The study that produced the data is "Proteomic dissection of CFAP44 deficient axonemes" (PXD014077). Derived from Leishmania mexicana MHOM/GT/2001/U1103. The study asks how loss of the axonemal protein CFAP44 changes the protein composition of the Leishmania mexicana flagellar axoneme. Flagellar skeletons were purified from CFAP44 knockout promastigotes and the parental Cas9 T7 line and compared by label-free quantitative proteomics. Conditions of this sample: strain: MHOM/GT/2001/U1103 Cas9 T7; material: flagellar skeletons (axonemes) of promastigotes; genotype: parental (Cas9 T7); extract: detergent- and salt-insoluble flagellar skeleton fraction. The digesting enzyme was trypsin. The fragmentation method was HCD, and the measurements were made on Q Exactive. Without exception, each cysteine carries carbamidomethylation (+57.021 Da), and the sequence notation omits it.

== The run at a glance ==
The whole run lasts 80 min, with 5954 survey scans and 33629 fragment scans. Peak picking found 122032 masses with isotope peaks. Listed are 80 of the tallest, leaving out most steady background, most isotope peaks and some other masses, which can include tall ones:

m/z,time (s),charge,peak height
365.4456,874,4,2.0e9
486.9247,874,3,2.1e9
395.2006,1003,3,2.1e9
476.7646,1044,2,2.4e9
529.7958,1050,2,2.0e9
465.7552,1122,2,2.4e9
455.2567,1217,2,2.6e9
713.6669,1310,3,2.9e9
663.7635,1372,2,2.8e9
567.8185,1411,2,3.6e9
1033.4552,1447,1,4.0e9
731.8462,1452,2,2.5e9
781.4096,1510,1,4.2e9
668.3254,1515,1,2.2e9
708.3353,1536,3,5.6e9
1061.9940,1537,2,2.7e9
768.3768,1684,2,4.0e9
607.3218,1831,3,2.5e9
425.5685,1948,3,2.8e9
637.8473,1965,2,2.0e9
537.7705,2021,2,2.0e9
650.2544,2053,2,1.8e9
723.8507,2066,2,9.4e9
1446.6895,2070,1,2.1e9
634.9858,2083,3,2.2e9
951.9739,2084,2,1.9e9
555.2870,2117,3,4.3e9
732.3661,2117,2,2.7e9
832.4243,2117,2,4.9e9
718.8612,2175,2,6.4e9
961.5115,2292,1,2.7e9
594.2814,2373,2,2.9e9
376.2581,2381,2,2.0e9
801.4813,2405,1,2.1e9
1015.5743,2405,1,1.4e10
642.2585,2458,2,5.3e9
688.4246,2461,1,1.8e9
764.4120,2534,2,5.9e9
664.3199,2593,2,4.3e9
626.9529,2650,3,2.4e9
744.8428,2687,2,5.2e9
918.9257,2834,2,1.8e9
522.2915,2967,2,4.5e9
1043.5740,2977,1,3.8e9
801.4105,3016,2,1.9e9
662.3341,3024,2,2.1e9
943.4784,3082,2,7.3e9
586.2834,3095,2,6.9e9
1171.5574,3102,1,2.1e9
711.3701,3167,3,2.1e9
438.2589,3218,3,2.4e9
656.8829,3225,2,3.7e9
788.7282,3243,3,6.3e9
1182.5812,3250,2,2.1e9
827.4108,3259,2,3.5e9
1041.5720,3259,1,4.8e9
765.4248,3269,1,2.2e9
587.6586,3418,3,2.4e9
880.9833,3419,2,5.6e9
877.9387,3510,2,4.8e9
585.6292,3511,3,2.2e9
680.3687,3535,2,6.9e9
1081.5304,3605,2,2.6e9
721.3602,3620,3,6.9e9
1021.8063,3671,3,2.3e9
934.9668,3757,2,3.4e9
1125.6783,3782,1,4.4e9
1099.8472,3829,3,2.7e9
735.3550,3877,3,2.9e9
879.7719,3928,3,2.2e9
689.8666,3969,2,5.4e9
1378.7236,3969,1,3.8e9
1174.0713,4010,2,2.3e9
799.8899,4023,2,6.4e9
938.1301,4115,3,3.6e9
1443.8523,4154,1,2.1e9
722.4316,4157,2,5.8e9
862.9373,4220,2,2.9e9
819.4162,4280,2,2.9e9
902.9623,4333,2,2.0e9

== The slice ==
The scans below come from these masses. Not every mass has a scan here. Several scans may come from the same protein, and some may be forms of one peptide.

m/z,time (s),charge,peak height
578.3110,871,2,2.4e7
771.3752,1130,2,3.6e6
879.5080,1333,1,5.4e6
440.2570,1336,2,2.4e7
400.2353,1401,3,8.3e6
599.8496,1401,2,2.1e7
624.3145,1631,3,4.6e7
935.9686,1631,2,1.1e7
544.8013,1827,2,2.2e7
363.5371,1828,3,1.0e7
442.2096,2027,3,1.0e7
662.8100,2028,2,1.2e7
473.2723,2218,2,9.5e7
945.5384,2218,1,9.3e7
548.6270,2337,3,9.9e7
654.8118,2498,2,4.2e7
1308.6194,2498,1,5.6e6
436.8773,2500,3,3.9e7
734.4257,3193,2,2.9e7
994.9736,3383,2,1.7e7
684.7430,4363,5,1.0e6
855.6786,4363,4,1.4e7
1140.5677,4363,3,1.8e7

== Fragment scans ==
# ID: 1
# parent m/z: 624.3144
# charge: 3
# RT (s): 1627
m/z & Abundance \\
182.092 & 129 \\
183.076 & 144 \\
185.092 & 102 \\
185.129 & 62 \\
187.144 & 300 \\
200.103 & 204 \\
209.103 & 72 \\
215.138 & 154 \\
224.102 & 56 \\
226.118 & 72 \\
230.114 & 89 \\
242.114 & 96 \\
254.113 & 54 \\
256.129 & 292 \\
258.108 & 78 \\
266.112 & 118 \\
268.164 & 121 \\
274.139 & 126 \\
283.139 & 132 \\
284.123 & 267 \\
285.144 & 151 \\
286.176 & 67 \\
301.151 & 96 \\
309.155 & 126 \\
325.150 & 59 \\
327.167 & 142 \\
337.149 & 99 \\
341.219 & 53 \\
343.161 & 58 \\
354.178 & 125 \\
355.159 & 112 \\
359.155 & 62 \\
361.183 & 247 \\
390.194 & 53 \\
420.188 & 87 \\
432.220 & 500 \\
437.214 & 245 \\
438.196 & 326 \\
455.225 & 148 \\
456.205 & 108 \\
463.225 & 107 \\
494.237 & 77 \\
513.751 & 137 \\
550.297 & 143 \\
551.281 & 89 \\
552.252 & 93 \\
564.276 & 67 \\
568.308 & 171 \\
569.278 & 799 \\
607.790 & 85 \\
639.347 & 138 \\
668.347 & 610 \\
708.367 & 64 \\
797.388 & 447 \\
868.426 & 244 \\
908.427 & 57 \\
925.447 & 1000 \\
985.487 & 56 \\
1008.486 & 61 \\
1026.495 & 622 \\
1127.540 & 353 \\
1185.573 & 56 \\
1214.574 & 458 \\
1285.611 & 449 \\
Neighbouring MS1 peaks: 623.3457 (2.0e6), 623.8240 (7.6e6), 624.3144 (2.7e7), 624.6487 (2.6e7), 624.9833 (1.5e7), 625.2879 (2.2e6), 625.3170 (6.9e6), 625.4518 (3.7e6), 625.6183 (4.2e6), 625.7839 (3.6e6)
Leading candidate: QATATIASTTGAEVHAGER, 0.99
From: Radial spoke head protein 9 homolog (LMXM_32_2500, E9B489)
What each peak is: y9 (925.447), y5 (569.278), y10 (1026.495), y6 (668.347), y4 (432.220), y12 (1214.574), y13 (1285.611), y7 (797.388), y11 (1127.540), int(TI-CO) (187.144), int(TAT-H2O) (256.129), b3-NH3 (284.123), y3 (361.183), int(AEVH) (437.214), y8 (868.426), b2 (200.103), b6-H2O (568.308), int(TI) (215.138), y5++ (285.144), b5-H2O (455.225), b2-NH3 (183.076), b7-H2O (639.347), y10++ (513.751), b3-H2O (283.139), b2-H2O (182.092), int(TAT) (274.139), b4-H2O (354.178), int(ATI-H2O) (268.164), b4-NH3 (355.159), b5-NH3 (456.205), y9++ (463.225), b3 (301.151), y5-NH3 (552.252), int(TGA) (230.114), y12++ (607.790), int(GAE) (258.108), int(HA) (209.103), int(ATI) (286.176), y11++ (564.276), int(TGAE) (359.155), int(IA) (185.129), y10-H2O (1008.486), y9-NH3 (908.427), b11-H2O (985.487), b13-H2O (1185.573), y7-H2O++ (390.194)

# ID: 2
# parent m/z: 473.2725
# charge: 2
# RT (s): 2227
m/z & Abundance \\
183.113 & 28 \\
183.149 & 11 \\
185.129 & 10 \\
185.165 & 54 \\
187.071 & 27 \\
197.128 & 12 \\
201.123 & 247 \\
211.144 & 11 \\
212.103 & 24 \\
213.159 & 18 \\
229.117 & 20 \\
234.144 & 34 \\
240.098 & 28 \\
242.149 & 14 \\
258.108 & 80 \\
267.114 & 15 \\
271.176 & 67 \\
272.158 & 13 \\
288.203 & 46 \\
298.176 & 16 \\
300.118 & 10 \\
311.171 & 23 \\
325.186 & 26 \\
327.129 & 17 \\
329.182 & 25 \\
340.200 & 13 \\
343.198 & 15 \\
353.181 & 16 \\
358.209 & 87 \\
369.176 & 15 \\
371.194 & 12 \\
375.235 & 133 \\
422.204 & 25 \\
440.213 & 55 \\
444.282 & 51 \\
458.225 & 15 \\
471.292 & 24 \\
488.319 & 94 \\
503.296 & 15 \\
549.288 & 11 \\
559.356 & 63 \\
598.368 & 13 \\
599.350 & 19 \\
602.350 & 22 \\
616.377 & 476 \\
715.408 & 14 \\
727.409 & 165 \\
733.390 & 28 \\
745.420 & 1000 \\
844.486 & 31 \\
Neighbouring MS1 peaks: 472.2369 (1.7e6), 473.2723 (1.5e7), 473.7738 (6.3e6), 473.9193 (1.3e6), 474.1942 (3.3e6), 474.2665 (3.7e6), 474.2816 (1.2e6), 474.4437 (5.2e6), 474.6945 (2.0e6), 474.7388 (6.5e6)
Leading candidate: TVEGALSLR, 0.99
From: Radial spoke head protein 9 homolog (LMXM_32_2500, E9B489)
What each peak is: y7 (745.420), y6 (616.377), b2 (201.123), y7-H2O (727.409), y3 (375.235), y4 (488.319), y3-NH3 (358.209), int(EGA) (258.108), y2-NH3 (271.176), y5 (559.356), b5-H2O (440.213), y2 (288.203), y8 (844.486), int(EGA-H2O) (240.098), b2-H2O (183.113), int(EG) (187.071), int(GALS) (329.182), y4-NH3 (471.292), int(VE) (229.117), y6-NH3 (599.350), b5 (458.225), b4-H2O (369.176), int(GAL) (242.149), y6-H2O (598.368), int(ALS) (272.158), int(EGAL) (371.194), int(AL) (185.129)

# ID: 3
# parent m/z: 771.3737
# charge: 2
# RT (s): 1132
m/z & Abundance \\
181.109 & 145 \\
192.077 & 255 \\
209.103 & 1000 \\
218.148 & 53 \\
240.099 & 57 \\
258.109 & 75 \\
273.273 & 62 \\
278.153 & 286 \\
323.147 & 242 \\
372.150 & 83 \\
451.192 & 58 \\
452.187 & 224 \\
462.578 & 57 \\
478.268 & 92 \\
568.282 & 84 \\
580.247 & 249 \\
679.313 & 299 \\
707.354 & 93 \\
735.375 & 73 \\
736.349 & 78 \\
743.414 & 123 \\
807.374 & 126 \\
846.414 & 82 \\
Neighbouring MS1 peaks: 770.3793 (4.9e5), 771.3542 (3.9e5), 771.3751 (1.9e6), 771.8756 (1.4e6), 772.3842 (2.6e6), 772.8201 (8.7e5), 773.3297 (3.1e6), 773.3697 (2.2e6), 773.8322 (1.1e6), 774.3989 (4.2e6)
Leading candidate: AHNEQVQEQTVMK, 0.99
From: Uncharacterized protein (LMXM_27_0610, E9AYW2)
What each peak is: b2 (209.103), b6 (679.313), y2 (278.153), b5 (580.247), b3 (323.147), b4 (452.187), a2 (181.109), b7 (807.374), y4 (478.268), int(NEQ) (372.150), y7-NH3 (846.414), int(EQ) (258.109), y6 (735.375), int(EQ-H2O) (240.099)

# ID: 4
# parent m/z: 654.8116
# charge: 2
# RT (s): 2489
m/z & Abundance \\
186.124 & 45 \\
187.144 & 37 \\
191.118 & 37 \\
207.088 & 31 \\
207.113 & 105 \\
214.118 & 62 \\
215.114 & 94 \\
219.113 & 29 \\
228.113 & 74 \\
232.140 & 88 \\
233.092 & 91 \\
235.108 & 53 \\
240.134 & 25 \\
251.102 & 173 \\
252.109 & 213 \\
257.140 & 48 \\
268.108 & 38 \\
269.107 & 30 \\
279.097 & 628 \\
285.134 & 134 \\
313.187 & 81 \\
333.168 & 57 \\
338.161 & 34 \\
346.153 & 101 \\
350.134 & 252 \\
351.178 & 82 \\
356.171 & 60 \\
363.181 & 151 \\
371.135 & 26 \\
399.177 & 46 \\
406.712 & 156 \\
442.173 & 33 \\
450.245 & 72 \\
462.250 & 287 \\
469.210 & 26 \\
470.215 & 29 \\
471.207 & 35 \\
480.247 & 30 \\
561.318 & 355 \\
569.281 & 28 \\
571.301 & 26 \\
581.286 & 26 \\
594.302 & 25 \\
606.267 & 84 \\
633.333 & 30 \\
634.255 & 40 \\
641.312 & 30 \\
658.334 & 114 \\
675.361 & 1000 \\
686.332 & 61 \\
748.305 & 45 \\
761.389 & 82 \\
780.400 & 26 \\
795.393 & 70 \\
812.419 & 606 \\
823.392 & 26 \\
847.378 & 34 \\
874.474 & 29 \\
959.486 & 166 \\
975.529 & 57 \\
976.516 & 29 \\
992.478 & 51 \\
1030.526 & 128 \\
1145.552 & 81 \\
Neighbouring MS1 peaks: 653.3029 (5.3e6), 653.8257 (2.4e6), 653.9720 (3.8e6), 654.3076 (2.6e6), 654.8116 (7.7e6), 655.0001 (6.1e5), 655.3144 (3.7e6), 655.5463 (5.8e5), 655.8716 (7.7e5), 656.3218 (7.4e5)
Leading candidate: YDAFHNVVMGR, 0.99
From: Radial spoke head protein 9 homolog (LMXM_32_2500, E9B489)
What each peak is: y6 (675.361), b2 (279.097), y7 (812.419), y5 (561.318), y4 (462.250), b3 (350.134), int(HN) (252.109), a2 (251.102), y8 (959.486), y7++ (406.712), y3 (363.181), int(FH) (285.134), y9 (1030.526), y6-NH3 (658.334), y3-NH3 (346.153), y2-NH3 (215.114), y2 (232.140), int(HNV) (351.178), int(NVV) (313.187), y10 (1145.552), int(HNVV) (450.245), y7-NH3 (795.393), int(NV) (214.118), int(AFH) (356.171), int(FH-CO) (257.140), int(FHN) (399.177), b6 (748.305), int(NV-CO) (186.124), int(AF-CO) (191.118), b7 (847.378), y8++ (480.247), int(AF) (219.113), int(AFHN) (470.215)

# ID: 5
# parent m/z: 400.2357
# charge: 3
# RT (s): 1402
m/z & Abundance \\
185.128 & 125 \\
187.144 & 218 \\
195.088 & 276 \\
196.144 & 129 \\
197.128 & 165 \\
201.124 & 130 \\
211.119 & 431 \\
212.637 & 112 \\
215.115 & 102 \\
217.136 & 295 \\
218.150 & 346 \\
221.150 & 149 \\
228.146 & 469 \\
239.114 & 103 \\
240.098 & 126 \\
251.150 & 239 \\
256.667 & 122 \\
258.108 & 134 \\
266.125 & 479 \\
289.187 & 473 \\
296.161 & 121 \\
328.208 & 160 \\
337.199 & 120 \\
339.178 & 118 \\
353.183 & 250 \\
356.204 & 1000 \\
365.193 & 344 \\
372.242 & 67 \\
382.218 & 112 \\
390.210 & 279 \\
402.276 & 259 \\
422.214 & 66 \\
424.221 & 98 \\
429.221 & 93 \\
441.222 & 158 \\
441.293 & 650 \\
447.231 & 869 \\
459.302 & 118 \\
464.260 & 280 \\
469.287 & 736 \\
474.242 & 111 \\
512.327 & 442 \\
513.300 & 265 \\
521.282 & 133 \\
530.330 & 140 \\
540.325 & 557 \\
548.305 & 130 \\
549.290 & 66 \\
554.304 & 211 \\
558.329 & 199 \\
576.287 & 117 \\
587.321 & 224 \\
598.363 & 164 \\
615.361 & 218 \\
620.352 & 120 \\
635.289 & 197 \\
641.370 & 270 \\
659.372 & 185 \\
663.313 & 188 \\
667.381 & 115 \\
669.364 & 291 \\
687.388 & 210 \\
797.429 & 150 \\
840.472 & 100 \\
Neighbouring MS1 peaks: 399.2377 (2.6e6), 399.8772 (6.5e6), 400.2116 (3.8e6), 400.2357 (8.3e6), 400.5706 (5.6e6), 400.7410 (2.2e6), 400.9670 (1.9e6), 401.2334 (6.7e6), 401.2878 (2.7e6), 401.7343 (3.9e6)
Leading candidate: ARQLAEQLAAK, 0.99
From: Putative 60S ribosomal protein L19 (LMXM_06_0410, E9AKR8)
What each peak is: b3 (356.204), b4 (469.287), a4 (441.293), b5 (540.325), y3 (289.187), b2 (228.146), a5 (512.327), b2-NH3 (211.119), y2 (218.150), b6 (669.364), b7-H2O++ (390.210), a6 (641.370), y5-NH3 (513.300), y4 (402.276), y6 (659.372), a3 (328.208), b7 (797.429), y5 (530.330), int(EQ) (258.108), y2-NH3 (201.124), int(EQ-H2O) (240.098), int(LA) (185.128), b3-NH3 (339.178)

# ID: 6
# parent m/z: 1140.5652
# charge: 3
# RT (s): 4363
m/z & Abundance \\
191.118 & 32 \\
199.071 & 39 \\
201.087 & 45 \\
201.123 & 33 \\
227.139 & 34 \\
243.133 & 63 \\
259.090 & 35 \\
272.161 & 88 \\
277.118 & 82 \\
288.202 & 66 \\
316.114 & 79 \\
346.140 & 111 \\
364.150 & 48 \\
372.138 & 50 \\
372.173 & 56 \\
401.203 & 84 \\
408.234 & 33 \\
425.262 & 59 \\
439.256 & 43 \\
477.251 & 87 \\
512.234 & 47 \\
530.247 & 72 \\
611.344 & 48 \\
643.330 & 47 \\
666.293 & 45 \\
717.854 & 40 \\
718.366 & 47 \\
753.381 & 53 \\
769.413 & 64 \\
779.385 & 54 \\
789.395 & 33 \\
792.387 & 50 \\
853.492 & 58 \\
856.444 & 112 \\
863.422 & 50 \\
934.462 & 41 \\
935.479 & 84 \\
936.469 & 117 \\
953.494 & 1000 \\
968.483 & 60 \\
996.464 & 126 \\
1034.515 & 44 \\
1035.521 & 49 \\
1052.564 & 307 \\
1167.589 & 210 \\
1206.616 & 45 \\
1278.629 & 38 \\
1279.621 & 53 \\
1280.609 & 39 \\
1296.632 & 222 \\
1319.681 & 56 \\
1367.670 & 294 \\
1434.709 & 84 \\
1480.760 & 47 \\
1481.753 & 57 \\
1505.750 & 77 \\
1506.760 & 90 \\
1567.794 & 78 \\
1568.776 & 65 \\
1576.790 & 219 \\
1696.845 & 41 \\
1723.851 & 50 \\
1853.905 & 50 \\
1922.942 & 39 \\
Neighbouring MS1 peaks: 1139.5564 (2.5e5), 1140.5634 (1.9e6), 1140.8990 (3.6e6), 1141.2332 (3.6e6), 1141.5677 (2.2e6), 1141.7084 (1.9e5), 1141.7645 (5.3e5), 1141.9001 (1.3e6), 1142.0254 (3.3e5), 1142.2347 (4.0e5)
Leading candidate: SALEELSEHPLLDAAFESLAEDVPSGTWHLR, 0.99
From: Radial spoke head protein 9 homolog (LMXM_32_2500, E9B489)
What each peak is: y8 (953.494), y9 (1052.564), y12 (1367.670), y11 (1296.632), b15 (1576.790), y10 (1167.589), b9 (996.464), y8-NH3 (936.469), y7 (856.444), int(FES-H2O) (346.140), b14 isotope (1506.760), b3 (272.161), y8++ (477.251), b13 (1434.709), b4 (401.203), y8-H2O (935.479), int(FE) (277.118), int(AED) (316.114), y14 (1567.794), b14 (1505.750), b5 (530.247), y2 (288.202), y6 (769.413), int(LE) (243.133), y3 (425.262), y13 isotope (1481.753), b12 (1319.681), b14++ (753.381), y11-NH3 (1279.621), b16 (1723.851), y4 (611.344), int(FES) (364.150), b5-H2O (512.234), y13 (1480.760), b6 (643.330), b11 (1206.616), int(AE) (201.087), int(PLLD) (439.256), y15 (1696.845), b13++ (717.854), y11-H2O (1278.629), int(EE) (259.090), y3-NH3 (408.234), int(LS) (201.123)

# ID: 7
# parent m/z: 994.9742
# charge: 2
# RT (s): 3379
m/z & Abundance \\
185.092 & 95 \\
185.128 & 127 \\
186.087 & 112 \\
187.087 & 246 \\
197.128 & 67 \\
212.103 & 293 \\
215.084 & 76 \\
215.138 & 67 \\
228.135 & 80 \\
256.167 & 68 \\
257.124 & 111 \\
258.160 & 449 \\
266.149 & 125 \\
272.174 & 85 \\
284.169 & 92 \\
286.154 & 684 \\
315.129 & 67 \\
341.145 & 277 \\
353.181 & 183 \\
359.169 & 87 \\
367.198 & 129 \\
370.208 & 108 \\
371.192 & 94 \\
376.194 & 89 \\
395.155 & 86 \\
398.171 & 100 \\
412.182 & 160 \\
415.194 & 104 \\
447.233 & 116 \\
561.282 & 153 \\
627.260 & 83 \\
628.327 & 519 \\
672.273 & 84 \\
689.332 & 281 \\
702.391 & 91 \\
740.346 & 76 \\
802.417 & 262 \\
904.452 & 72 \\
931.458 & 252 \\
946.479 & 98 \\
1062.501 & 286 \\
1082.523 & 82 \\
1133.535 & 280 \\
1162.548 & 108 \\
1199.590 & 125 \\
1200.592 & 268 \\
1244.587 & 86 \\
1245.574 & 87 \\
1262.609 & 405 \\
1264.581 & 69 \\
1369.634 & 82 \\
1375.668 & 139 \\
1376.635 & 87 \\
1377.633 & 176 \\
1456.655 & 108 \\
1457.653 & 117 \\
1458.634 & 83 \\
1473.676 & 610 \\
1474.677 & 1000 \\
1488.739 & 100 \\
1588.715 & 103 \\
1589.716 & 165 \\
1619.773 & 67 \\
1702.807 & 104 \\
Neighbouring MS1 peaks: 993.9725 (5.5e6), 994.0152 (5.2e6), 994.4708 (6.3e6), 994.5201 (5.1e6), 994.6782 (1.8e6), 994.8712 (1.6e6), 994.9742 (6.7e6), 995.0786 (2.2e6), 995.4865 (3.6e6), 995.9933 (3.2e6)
Leading candidate: VWLDPNEAMEIQNANSR isolated at M+2, 0.99
From: Putative 60S ribosomal protein L19 (LMXM_06_0410, E9AKR8)
What each peak is: y13 isotope (1474.677), b2 (286.154), y13 (1473.676), a2 (258.160), y9 (1062.501), y6 (689.332), y10 (1133.535), int(PNE) (341.145), y7 (802.417), y8 (931.458), int(EIQ-H2O) (353.181), y12 isotope (1377.633), y14 isotope (1589.716), int(PNEA) (412.182), y5 (561.282), y13-NH3 isotope (1457.653), y4 (447.233), y13-NH3 (1456.655), int(WLD) (415.194), y14 (1588.715), int(EIQ) (371.192), y3 (376.194), y12 (1376.635), y3-NH3 (359.169), y11-H2O (1244.587), int(NEA) (315.129)

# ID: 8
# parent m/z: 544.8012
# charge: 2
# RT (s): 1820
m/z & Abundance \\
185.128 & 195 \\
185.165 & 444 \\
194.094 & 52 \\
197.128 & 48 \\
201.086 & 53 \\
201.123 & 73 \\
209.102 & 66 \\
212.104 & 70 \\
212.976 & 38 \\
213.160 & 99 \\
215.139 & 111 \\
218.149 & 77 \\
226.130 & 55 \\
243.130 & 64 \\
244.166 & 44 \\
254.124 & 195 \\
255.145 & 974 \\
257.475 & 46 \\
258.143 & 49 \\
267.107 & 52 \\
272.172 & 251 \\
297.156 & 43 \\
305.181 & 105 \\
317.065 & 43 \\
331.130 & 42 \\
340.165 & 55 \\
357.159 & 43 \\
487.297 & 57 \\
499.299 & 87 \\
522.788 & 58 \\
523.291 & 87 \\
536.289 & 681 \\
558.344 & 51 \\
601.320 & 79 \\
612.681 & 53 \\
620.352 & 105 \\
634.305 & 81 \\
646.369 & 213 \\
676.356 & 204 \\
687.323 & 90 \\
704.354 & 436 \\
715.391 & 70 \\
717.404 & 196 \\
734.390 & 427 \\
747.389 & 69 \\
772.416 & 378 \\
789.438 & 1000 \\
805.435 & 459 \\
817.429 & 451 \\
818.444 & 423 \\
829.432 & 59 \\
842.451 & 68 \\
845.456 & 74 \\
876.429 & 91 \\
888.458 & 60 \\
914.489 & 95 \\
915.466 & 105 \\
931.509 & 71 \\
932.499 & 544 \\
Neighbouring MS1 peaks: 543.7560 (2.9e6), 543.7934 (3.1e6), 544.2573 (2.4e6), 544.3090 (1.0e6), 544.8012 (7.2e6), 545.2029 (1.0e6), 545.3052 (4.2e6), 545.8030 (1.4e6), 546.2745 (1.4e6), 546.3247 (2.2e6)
Leading candidate: RNTAFGGLPR, 0.99
From: Radial spoke head protein 9 homolog (LMXM_32_2500, E9B489)
What each peak is: a8 (789.438), y2-NH3 (255.145), precursor-NH3++ (536.289), y9 (932.499), b8 (817.429), b7 (704.354), y8 (818.444), y2 (272.172), y6 (646.369), a7 (676.356), y7 (717.404), b2-NH3 (254.124), y9-NH3 (915.466), b9 (914.489), b7-NH3 (687.323), y5 (499.299)

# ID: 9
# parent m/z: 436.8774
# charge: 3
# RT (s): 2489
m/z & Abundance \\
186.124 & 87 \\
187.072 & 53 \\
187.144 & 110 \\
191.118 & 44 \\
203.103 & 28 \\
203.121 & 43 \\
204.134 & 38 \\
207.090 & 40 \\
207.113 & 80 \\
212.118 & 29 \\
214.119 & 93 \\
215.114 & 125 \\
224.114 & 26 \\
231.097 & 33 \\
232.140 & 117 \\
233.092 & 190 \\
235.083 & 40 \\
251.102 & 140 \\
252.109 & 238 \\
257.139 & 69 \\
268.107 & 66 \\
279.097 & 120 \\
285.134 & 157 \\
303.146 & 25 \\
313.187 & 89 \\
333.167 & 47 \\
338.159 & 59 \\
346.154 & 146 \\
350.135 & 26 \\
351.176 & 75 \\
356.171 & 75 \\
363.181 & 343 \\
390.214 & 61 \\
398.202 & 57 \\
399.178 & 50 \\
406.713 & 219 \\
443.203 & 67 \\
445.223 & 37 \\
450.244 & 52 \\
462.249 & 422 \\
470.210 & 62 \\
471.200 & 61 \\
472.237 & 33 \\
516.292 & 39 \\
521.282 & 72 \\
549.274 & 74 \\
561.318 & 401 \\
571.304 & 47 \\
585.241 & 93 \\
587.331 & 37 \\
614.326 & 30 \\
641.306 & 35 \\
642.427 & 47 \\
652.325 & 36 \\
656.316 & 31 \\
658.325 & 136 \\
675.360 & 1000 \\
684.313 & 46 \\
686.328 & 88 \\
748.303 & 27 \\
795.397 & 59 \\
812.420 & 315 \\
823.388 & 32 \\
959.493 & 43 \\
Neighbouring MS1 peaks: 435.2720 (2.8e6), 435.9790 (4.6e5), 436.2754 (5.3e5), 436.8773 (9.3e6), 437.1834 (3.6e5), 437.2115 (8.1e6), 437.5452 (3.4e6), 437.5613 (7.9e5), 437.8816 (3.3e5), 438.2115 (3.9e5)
Same neutral mass as scan 4, in a different charge state and at about the same time. Shared peaks include scan 4's y2, y3, y4, y5, y6, y7, y7++ and y8.
Leading candidate: YDAFHNVVMGR, 0.99
From: Radial spoke head protein 9 homolog (LMXM_32_2500, E9B489)
What each peak is: y6 (675.360), y4 (462.249), y5 (561.318), y3 (363.181), y7 (812.420), int(HN) (252.109), y7++ (406.713), int(FH) (285.134), y3-NH3 (346.154), a2 (251.102), y2-NH3 (215.114), b2 (279.097), y2 (232.140), int(NV) (214.119), int(NVV) (313.187), int(NV-CO) (186.124), int(AFH) (356.171), int(HNV) (351.176), int(FH-CO) (257.139), int(DAFH) (471.200), y7-NH3 (795.397), y7-NH3++ (398.202), int(DA) (187.072), int(HNVV) (450.244), int(FHN) (399.178), y8 (959.493), y4-NH3 (445.223), b6 (748.303), int(HN-CO) (224.114), b3 (350.135)

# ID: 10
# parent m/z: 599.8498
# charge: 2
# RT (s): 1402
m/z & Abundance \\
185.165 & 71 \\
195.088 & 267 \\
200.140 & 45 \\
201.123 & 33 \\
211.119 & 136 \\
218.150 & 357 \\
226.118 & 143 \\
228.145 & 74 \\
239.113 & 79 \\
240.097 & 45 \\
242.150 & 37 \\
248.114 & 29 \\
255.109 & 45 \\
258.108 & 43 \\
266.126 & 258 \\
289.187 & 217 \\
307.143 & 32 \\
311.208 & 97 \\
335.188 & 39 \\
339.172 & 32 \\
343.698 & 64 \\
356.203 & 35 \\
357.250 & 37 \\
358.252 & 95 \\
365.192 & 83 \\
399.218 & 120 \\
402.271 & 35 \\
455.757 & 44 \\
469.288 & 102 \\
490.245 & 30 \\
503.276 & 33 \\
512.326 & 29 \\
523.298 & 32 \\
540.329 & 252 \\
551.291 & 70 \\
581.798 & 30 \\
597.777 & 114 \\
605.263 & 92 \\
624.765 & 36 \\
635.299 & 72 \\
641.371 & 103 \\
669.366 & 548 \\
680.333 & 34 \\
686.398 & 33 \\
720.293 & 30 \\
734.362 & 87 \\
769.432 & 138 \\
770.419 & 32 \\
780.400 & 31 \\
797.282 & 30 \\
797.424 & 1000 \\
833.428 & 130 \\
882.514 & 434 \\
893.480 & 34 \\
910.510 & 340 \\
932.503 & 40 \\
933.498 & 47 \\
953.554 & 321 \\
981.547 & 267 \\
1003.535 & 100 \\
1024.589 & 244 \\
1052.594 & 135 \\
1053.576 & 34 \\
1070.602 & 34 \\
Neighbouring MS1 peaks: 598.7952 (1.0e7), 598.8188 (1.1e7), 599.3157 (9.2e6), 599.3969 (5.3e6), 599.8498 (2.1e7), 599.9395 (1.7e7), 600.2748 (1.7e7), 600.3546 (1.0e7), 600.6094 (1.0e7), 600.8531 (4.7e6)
The same neutral mass as scan 5, in a different charge state and at about the same time. The peaks in common include scan 5's b3, b4, b5, b6, b7, y2, y3 and y4.
Leading candidate: ARQLAEQLAAK, 0.99
From: Putative 60S ribosomal protein L19 (LMXM_06_0410, E9AKR8)
What each peak is: b7 (797.424), b6 (669.366), a8 (882.514), y2 (218.150), b8 (910.510), a9 (953.554), b9 (981.547), b5 (540.329), a10 (1024.589), y3 (289.187), a7 (769.432), b2-NH3 (211.119), b10 (1052.594), b7++ (399.218), a6 (641.371), b4 (469.288), b2 (228.145), y2-H2O (200.140), int(EQ-H2O) (240.097), b8++ (455.757), int(EQ) (258.108), b6++ (335.188), int(QL) (242.150), b3 (356.203), y4 (402.271), b8-NH3 (893.480), y2-NH3 (201.123), b5-NH3 (523.298), b7-NH3 (780.400), a5 (512.326)

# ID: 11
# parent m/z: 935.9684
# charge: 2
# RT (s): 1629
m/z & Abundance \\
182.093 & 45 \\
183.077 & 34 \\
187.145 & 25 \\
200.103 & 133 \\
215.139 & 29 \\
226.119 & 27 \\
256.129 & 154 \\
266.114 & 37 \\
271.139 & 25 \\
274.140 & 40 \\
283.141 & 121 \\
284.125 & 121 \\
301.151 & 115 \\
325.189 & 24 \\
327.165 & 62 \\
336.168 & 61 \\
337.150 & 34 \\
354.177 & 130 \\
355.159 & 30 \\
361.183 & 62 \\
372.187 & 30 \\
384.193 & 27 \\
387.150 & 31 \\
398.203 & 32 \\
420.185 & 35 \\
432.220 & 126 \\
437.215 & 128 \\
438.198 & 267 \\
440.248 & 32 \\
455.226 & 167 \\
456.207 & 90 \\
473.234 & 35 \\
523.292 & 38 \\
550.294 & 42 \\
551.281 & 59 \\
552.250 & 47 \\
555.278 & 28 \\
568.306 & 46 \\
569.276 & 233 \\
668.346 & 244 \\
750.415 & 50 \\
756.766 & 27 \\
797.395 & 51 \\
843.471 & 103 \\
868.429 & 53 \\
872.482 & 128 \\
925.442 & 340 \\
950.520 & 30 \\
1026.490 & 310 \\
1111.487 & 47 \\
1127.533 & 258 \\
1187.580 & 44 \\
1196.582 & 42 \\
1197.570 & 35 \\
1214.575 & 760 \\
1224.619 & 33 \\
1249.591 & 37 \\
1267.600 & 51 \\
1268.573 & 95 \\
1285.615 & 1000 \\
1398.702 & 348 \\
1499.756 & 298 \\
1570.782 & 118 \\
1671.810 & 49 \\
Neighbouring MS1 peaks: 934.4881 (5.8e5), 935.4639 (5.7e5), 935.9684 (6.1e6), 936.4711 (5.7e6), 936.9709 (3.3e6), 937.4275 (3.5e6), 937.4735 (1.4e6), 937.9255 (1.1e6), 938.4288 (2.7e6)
The same neutral mass as scan 1, in a different charge state and at about the same time. Shared peaks include that scan's y6, y7, y8, y9, y10, y11, y12 and y13.
Leading candidate: QATATIASTTGAEVHAGER, 0.99
From: Radial spoke head protein 9 homolog (LMXM_32_2500, E9B489)
What each peak is: y13 (1285.615), y12 (1214.575), y14 (1398.702), y9 (925.442), y10 (1026.490), y15 (1499.756), y11 (1127.533), y6 (668.346), y5 (569.276), b5-H2O (455.226), int(TAT-H2O) (256.129), b2 (200.103), b4-H2O (354.177), int(AEVH) (437.215), y4 (432.220), b3-NH3 (284.125), b3-H2O (283.141), y16 (1570.782), b3 (301.151), y13-NH3 (1268.573), b5-NH3 (456.207), y3 (361.183), y8 (868.429), y13-H2O (1267.600), y7 (797.395), y17 (1671.810), y5-NH3 (552.250), b6-H2O (568.306), b2-H2O (182.093), y12-H2O (1196.582), int(TAT) (274.140), b5 (473.234), y12-NH3 (1197.570), b2-NH3 (183.077), b4-NH3 (355.159), b4 (372.187), int(TI) (215.139), y11-H2O++ (555.278), int(TI-CO) (187.145)

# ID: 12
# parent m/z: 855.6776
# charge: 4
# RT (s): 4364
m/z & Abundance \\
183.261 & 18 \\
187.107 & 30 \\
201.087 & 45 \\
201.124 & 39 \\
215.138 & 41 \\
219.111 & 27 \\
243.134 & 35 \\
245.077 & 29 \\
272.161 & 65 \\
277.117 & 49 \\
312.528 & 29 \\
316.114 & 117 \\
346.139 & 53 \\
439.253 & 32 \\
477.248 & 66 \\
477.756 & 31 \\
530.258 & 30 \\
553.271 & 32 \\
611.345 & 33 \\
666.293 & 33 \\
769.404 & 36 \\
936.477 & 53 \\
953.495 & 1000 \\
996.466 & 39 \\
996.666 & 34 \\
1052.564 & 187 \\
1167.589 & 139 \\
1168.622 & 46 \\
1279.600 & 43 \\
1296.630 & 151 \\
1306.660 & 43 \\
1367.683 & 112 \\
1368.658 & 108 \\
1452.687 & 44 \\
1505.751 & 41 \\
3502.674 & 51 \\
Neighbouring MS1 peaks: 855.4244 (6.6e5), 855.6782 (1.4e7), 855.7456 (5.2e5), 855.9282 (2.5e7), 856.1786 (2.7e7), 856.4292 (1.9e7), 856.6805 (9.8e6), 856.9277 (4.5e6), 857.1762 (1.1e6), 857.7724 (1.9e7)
Same neutral mass as scan 6, at another charge and at about the same time. The peaks in common include that scan's y4, y6, y8, y8++, y9, y10, y11 and y12.
Leading candidate: SALEELSEHPLLDAAFESLAEDVPSGTWHLR, 0.90
From: Radial spoke head protein 9 homolog (LMXM_32_2500, E9B489)
What each peak is: y8 (953.495), y9 (1052.564), y11 (1296.630), y10 (1167.589), int(AED) (316.114), y12 (1367.683), y8++ (477.248), b3 (272.161), y8-NH3 (936.477), int(FE) (277.117), int(AE) (201.087), y11-NH3 (1279.600), int(LE-CO) (215.138), b14 (1505.751), int(LS) (201.124), b9 (996.466), y6 (769.404), int(LE) (243.134), y4 (611.345), int(PLLD) (439.253), int(ED) (245.077), int(AF) (219.111)

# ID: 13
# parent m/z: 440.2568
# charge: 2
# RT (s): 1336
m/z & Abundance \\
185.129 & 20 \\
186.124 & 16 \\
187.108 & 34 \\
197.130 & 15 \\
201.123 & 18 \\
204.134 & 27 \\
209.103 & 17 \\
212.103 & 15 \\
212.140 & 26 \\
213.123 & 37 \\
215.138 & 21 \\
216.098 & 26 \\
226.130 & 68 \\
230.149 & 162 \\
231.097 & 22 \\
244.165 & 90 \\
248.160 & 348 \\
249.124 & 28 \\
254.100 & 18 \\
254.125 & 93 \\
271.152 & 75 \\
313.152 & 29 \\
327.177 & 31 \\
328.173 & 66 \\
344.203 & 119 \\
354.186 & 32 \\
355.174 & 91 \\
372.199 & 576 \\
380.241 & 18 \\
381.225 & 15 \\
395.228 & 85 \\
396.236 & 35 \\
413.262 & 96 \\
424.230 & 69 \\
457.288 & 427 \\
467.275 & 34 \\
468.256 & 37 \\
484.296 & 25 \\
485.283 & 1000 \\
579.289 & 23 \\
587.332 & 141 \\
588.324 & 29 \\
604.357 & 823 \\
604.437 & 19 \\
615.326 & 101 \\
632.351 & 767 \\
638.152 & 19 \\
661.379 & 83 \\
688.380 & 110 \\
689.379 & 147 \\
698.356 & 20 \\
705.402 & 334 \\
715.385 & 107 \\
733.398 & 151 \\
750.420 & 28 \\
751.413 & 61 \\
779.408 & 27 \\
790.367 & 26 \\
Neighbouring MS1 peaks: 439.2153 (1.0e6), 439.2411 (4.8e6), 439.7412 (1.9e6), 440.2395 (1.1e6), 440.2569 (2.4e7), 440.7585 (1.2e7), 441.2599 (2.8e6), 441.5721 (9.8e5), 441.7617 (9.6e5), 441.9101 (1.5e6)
Leading candidate: RNTLFTK, 0.99
From: Radial spoke head protein 9 homolog (LMXM_32_2500, E9B489)
What each peak is: b4 (485.283), a5 (604.357), b5 (632.351), b3 (372.199), a4 (457.288), y2 (248.160), a6 (705.402), y2-H2O (230.149), b6 (733.398), a3 (344.203), b6-H2O (715.385), b5-NH3 (615.326), b2-NH3 (254.125), b3-NH3 (355.174), y3 (395.228), b2 (271.152), b4-NH3 (468.256), b4-H2O (467.275), b3-H2O (354.186), int(FT) (249.124), int(NT) (216.098), int(TL) (215.138), int(TL-H2O) (197.130)

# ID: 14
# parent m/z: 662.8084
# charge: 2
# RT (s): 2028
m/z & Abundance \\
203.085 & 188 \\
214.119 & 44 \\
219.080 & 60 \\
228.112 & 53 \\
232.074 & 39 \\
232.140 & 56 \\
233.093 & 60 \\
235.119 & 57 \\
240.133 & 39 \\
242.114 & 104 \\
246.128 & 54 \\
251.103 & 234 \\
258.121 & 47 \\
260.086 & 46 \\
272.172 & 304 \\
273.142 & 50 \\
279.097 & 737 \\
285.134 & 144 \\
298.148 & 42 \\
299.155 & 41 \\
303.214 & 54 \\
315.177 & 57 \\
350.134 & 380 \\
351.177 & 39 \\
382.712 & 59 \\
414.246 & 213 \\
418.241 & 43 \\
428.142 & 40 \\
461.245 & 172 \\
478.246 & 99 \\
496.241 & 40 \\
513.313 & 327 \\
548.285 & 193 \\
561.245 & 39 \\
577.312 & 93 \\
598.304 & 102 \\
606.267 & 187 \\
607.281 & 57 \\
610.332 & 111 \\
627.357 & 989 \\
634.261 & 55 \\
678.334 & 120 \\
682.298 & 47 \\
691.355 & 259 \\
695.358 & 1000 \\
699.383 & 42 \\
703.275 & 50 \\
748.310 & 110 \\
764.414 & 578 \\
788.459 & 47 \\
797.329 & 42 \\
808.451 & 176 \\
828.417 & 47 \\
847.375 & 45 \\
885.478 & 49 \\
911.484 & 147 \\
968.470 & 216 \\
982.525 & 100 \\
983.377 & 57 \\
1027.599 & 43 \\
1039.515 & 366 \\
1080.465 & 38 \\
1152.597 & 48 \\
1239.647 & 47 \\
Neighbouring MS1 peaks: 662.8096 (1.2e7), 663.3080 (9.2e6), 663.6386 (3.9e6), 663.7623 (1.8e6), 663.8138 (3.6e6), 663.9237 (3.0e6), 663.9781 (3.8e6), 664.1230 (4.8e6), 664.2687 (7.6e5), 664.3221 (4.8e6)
Relative to scan 9, this peptide measures about 15.99 Da heavier. Shared peaks include that scan's b2, b3, b6 and y2. Shifted by that mass: scan 9's y4 to 478.246, y5 to 577.312, y6 to 691.355, y7 to 828.417.
Leading candidate: YDAFHNVVM(ox)GR, 0.99
From: Radial spoke head protein 9 homolog (LMXM_32_2500, E9B489)
What each peak is: y6-CH4SO (627.357), b2 (279.097), y7-CH4SO (764.414), b3 (350.134), y5-CH4SO (513.313), y6 (691.355), a2 (251.103), y4-CH4SO (414.246), a5 (606.267), y8-CH4SO (911.484), b6 (748.310), y9-CH4SO (982.525), y4 (478.246), y5 (577.312), y3-CH4SO (315.177), y2 (232.140), b5 (634.261), y7 (828.417), b7 (847.375), int(HNV) (351.177)
Probably mixed in: MATSADGDSIACIPHGTQR, 3+, precursor 663.31. Ions: b2 (203.085), y4 (461.245), y5 (598.304), y6 (695.358), y8 (968.470), y9 (1039.515), y10 (1152.597)

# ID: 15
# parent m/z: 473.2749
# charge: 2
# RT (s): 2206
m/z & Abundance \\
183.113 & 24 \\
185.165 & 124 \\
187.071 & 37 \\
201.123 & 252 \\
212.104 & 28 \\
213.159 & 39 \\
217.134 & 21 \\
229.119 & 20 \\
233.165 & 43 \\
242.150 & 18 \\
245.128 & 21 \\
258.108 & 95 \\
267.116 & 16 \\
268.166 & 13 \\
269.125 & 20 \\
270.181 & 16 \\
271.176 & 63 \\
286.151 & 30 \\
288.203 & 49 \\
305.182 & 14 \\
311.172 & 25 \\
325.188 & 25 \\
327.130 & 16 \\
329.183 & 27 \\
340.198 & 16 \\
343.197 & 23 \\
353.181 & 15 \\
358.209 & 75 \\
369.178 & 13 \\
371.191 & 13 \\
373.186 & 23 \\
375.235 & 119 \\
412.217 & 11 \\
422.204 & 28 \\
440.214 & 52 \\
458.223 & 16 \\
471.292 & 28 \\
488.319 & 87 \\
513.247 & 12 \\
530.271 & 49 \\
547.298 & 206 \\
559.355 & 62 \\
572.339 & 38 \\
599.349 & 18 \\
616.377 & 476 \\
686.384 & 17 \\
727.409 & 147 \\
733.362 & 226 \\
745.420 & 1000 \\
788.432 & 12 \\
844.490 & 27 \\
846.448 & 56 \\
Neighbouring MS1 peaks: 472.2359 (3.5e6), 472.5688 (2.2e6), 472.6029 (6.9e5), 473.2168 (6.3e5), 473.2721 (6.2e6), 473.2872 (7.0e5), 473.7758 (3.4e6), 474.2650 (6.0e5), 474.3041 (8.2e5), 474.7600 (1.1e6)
Same precursor as scan 2 and at about the same time. Shared peaks include that scan's b5, y2, y3, y4, y5, y6, y7 and y8.
Leading candidate: TVEGALSLR, 0.99
From: Radial spoke head protein 9 homolog (LMXM_32_2500, E9B489)
What each peak is: y7 (745.420), y6 (616.377), b2 (201.123), y7-H2O (727.409), y3 (375.235), int(EGA) (258.108), y4 (488.319), y3-NH3 (358.209), y2-NH3 (271.176), y5 (559.355), b5-H2O (440.214), y2 (288.203), int(EG) (187.071), y4-NH3 (471.292), y8 (844.490), int(GALS) (329.183), b2-H2O (183.113), int(VE) (229.119), y6-NH3 (599.349), int(GAL) (242.150), b5 (458.223), int(EGAL) (371.191), b4-H2O (369.178)

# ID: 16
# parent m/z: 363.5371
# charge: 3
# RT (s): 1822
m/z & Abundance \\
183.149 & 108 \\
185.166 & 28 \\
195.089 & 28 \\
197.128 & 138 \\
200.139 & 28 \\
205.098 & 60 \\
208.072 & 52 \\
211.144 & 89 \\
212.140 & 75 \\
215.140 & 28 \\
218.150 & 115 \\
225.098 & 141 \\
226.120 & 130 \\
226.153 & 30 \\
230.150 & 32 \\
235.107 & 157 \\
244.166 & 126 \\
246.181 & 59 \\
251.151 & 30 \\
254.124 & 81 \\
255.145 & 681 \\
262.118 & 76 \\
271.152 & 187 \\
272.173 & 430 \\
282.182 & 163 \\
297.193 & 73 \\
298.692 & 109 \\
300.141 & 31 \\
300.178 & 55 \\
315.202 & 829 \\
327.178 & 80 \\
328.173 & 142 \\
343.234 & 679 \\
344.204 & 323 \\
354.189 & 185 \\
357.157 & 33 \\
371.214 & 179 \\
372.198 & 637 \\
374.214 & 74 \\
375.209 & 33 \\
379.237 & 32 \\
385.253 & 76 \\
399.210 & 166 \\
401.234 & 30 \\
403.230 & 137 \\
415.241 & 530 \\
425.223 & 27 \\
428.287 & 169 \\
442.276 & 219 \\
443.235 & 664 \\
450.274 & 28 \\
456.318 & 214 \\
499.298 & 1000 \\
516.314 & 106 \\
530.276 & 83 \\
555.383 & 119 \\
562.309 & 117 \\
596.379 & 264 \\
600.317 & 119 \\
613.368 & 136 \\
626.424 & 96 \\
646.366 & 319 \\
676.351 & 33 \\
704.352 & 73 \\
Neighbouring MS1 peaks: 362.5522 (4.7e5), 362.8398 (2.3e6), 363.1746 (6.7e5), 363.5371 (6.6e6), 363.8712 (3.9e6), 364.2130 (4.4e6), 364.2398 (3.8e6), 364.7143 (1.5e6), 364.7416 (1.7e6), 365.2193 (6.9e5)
Same neutral mass as scan 8, at another charge and at about the same time. Recurring here: scan 8's b7, y2, y5 and y6.
Leading candidate: RNTAFGGLPR, 0.99
From: Radial spoke head protein 9 homolog (LMXM_32_2500, E9B489)
What each peak is: y5 (499.298), y2-NH3 (255.145), b4 (443.235), b3 (372.198), a4 (415.241), y2 (272.173), a3 (344.204), y6 (646.366), y4 (442.276), b2 (271.152), b3-H2O (354.189), int(LP-CO) (183.149), int(LP) (211.144), b2-NH3 (254.124), int(FGG) (262.118), y3 (385.253), b7 (704.352), int(FG) (205.098), a7 (676.351), b4-H2O (425.223)

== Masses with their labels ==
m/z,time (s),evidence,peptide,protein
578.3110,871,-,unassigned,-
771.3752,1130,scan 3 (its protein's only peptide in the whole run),AHNEQVQEQTVMK,Uncharacterized protein (E9AYW2) (rests on one peptide)
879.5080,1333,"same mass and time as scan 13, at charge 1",RNTLFTK,Radial spoke head protein 9 homolog (E9B489)
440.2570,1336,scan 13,RNTLFTK,Radial spoke head protein 9 homolog (E9B489)
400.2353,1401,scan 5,ARQLAEQLAAK,Putative 60S ribosomal protein L19 (E9AKR8)
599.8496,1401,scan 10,ARQLAEQLAAK,Putative 60S ribosomal protein L19 (E9AKR8)
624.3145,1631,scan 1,QATATIASTTGAEVHAGER,Radial spoke head protein 9 homolog (E9B489)
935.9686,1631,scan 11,QATATIASTTGAEVHAGER,Radial spoke head protein 9 homolog (E9B489)
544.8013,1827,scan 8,RNTAFGGLPR,Radial spoke head protein 9 homolog (E9B489)
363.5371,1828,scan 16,RNTAFGGLPR,Radial spoke head protein 9 homolog (E9B489)
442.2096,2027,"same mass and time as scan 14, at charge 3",YDAFHNVVM(ox)GR,Radial spoke head protein 9 homolog (E9B489)
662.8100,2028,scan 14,YDAFHNVVM(ox)GR,Radial spoke head protein 9 homolog (E9B489)
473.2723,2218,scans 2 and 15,TVEGALSLR,Radial spoke head protein 9 homolog (E9B489)
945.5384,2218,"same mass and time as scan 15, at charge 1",TVEGALSLR,Radial spoke head protein 9 homolog (E9B489)
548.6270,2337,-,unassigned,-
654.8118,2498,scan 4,YDAFHNVVMGR,Radial spoke head protein 9 homolog (E9B489)
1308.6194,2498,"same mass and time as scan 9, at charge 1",YDAFHNVVMGR,Radial spoke head protein 9 homolog (E9B489)
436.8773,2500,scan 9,YDAFHNVVMGR,Radial spoke head protein 9 homolog (E9B489)
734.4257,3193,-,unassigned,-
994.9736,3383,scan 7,VWLDPNEAMEIQNANSR isolated at M+2,Putative 60S ribosomal protein L19 (E9AKR8)
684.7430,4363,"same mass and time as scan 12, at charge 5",SALEELSEHPLLDAAFESLAEDVPSGTWHLR,Radial spoke head protein 9 homolog (E9B489)
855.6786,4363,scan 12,SALEELSEHPLLDAAFESLAEDVPSGTWHLR,Radial spoke head protein 9 homolog (E9B489)
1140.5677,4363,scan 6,SALEELSEHPLLDAAFESLAEDVPSGTWHLR,Radial spoke head protein 9 homolog (E9B489)

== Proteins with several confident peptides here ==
- Scans 1, 2, 4, 6, 8, 9, 11, 12, 13, 14, 15 and 16: 6 peptides of Radial spoke head protein 9 homolog (LMXM_32_2500, E9B489). These scans cover residues 175-193, 198-216 and 235-283 of its 319 residues.
- Scans 5, 7 and 10: 2 peptides of Putative 60S ribosomal protein L19 (LMXM_06_0410, E9AKR8). These scans cover residues 22-38 and 152-162 of its 247 residues.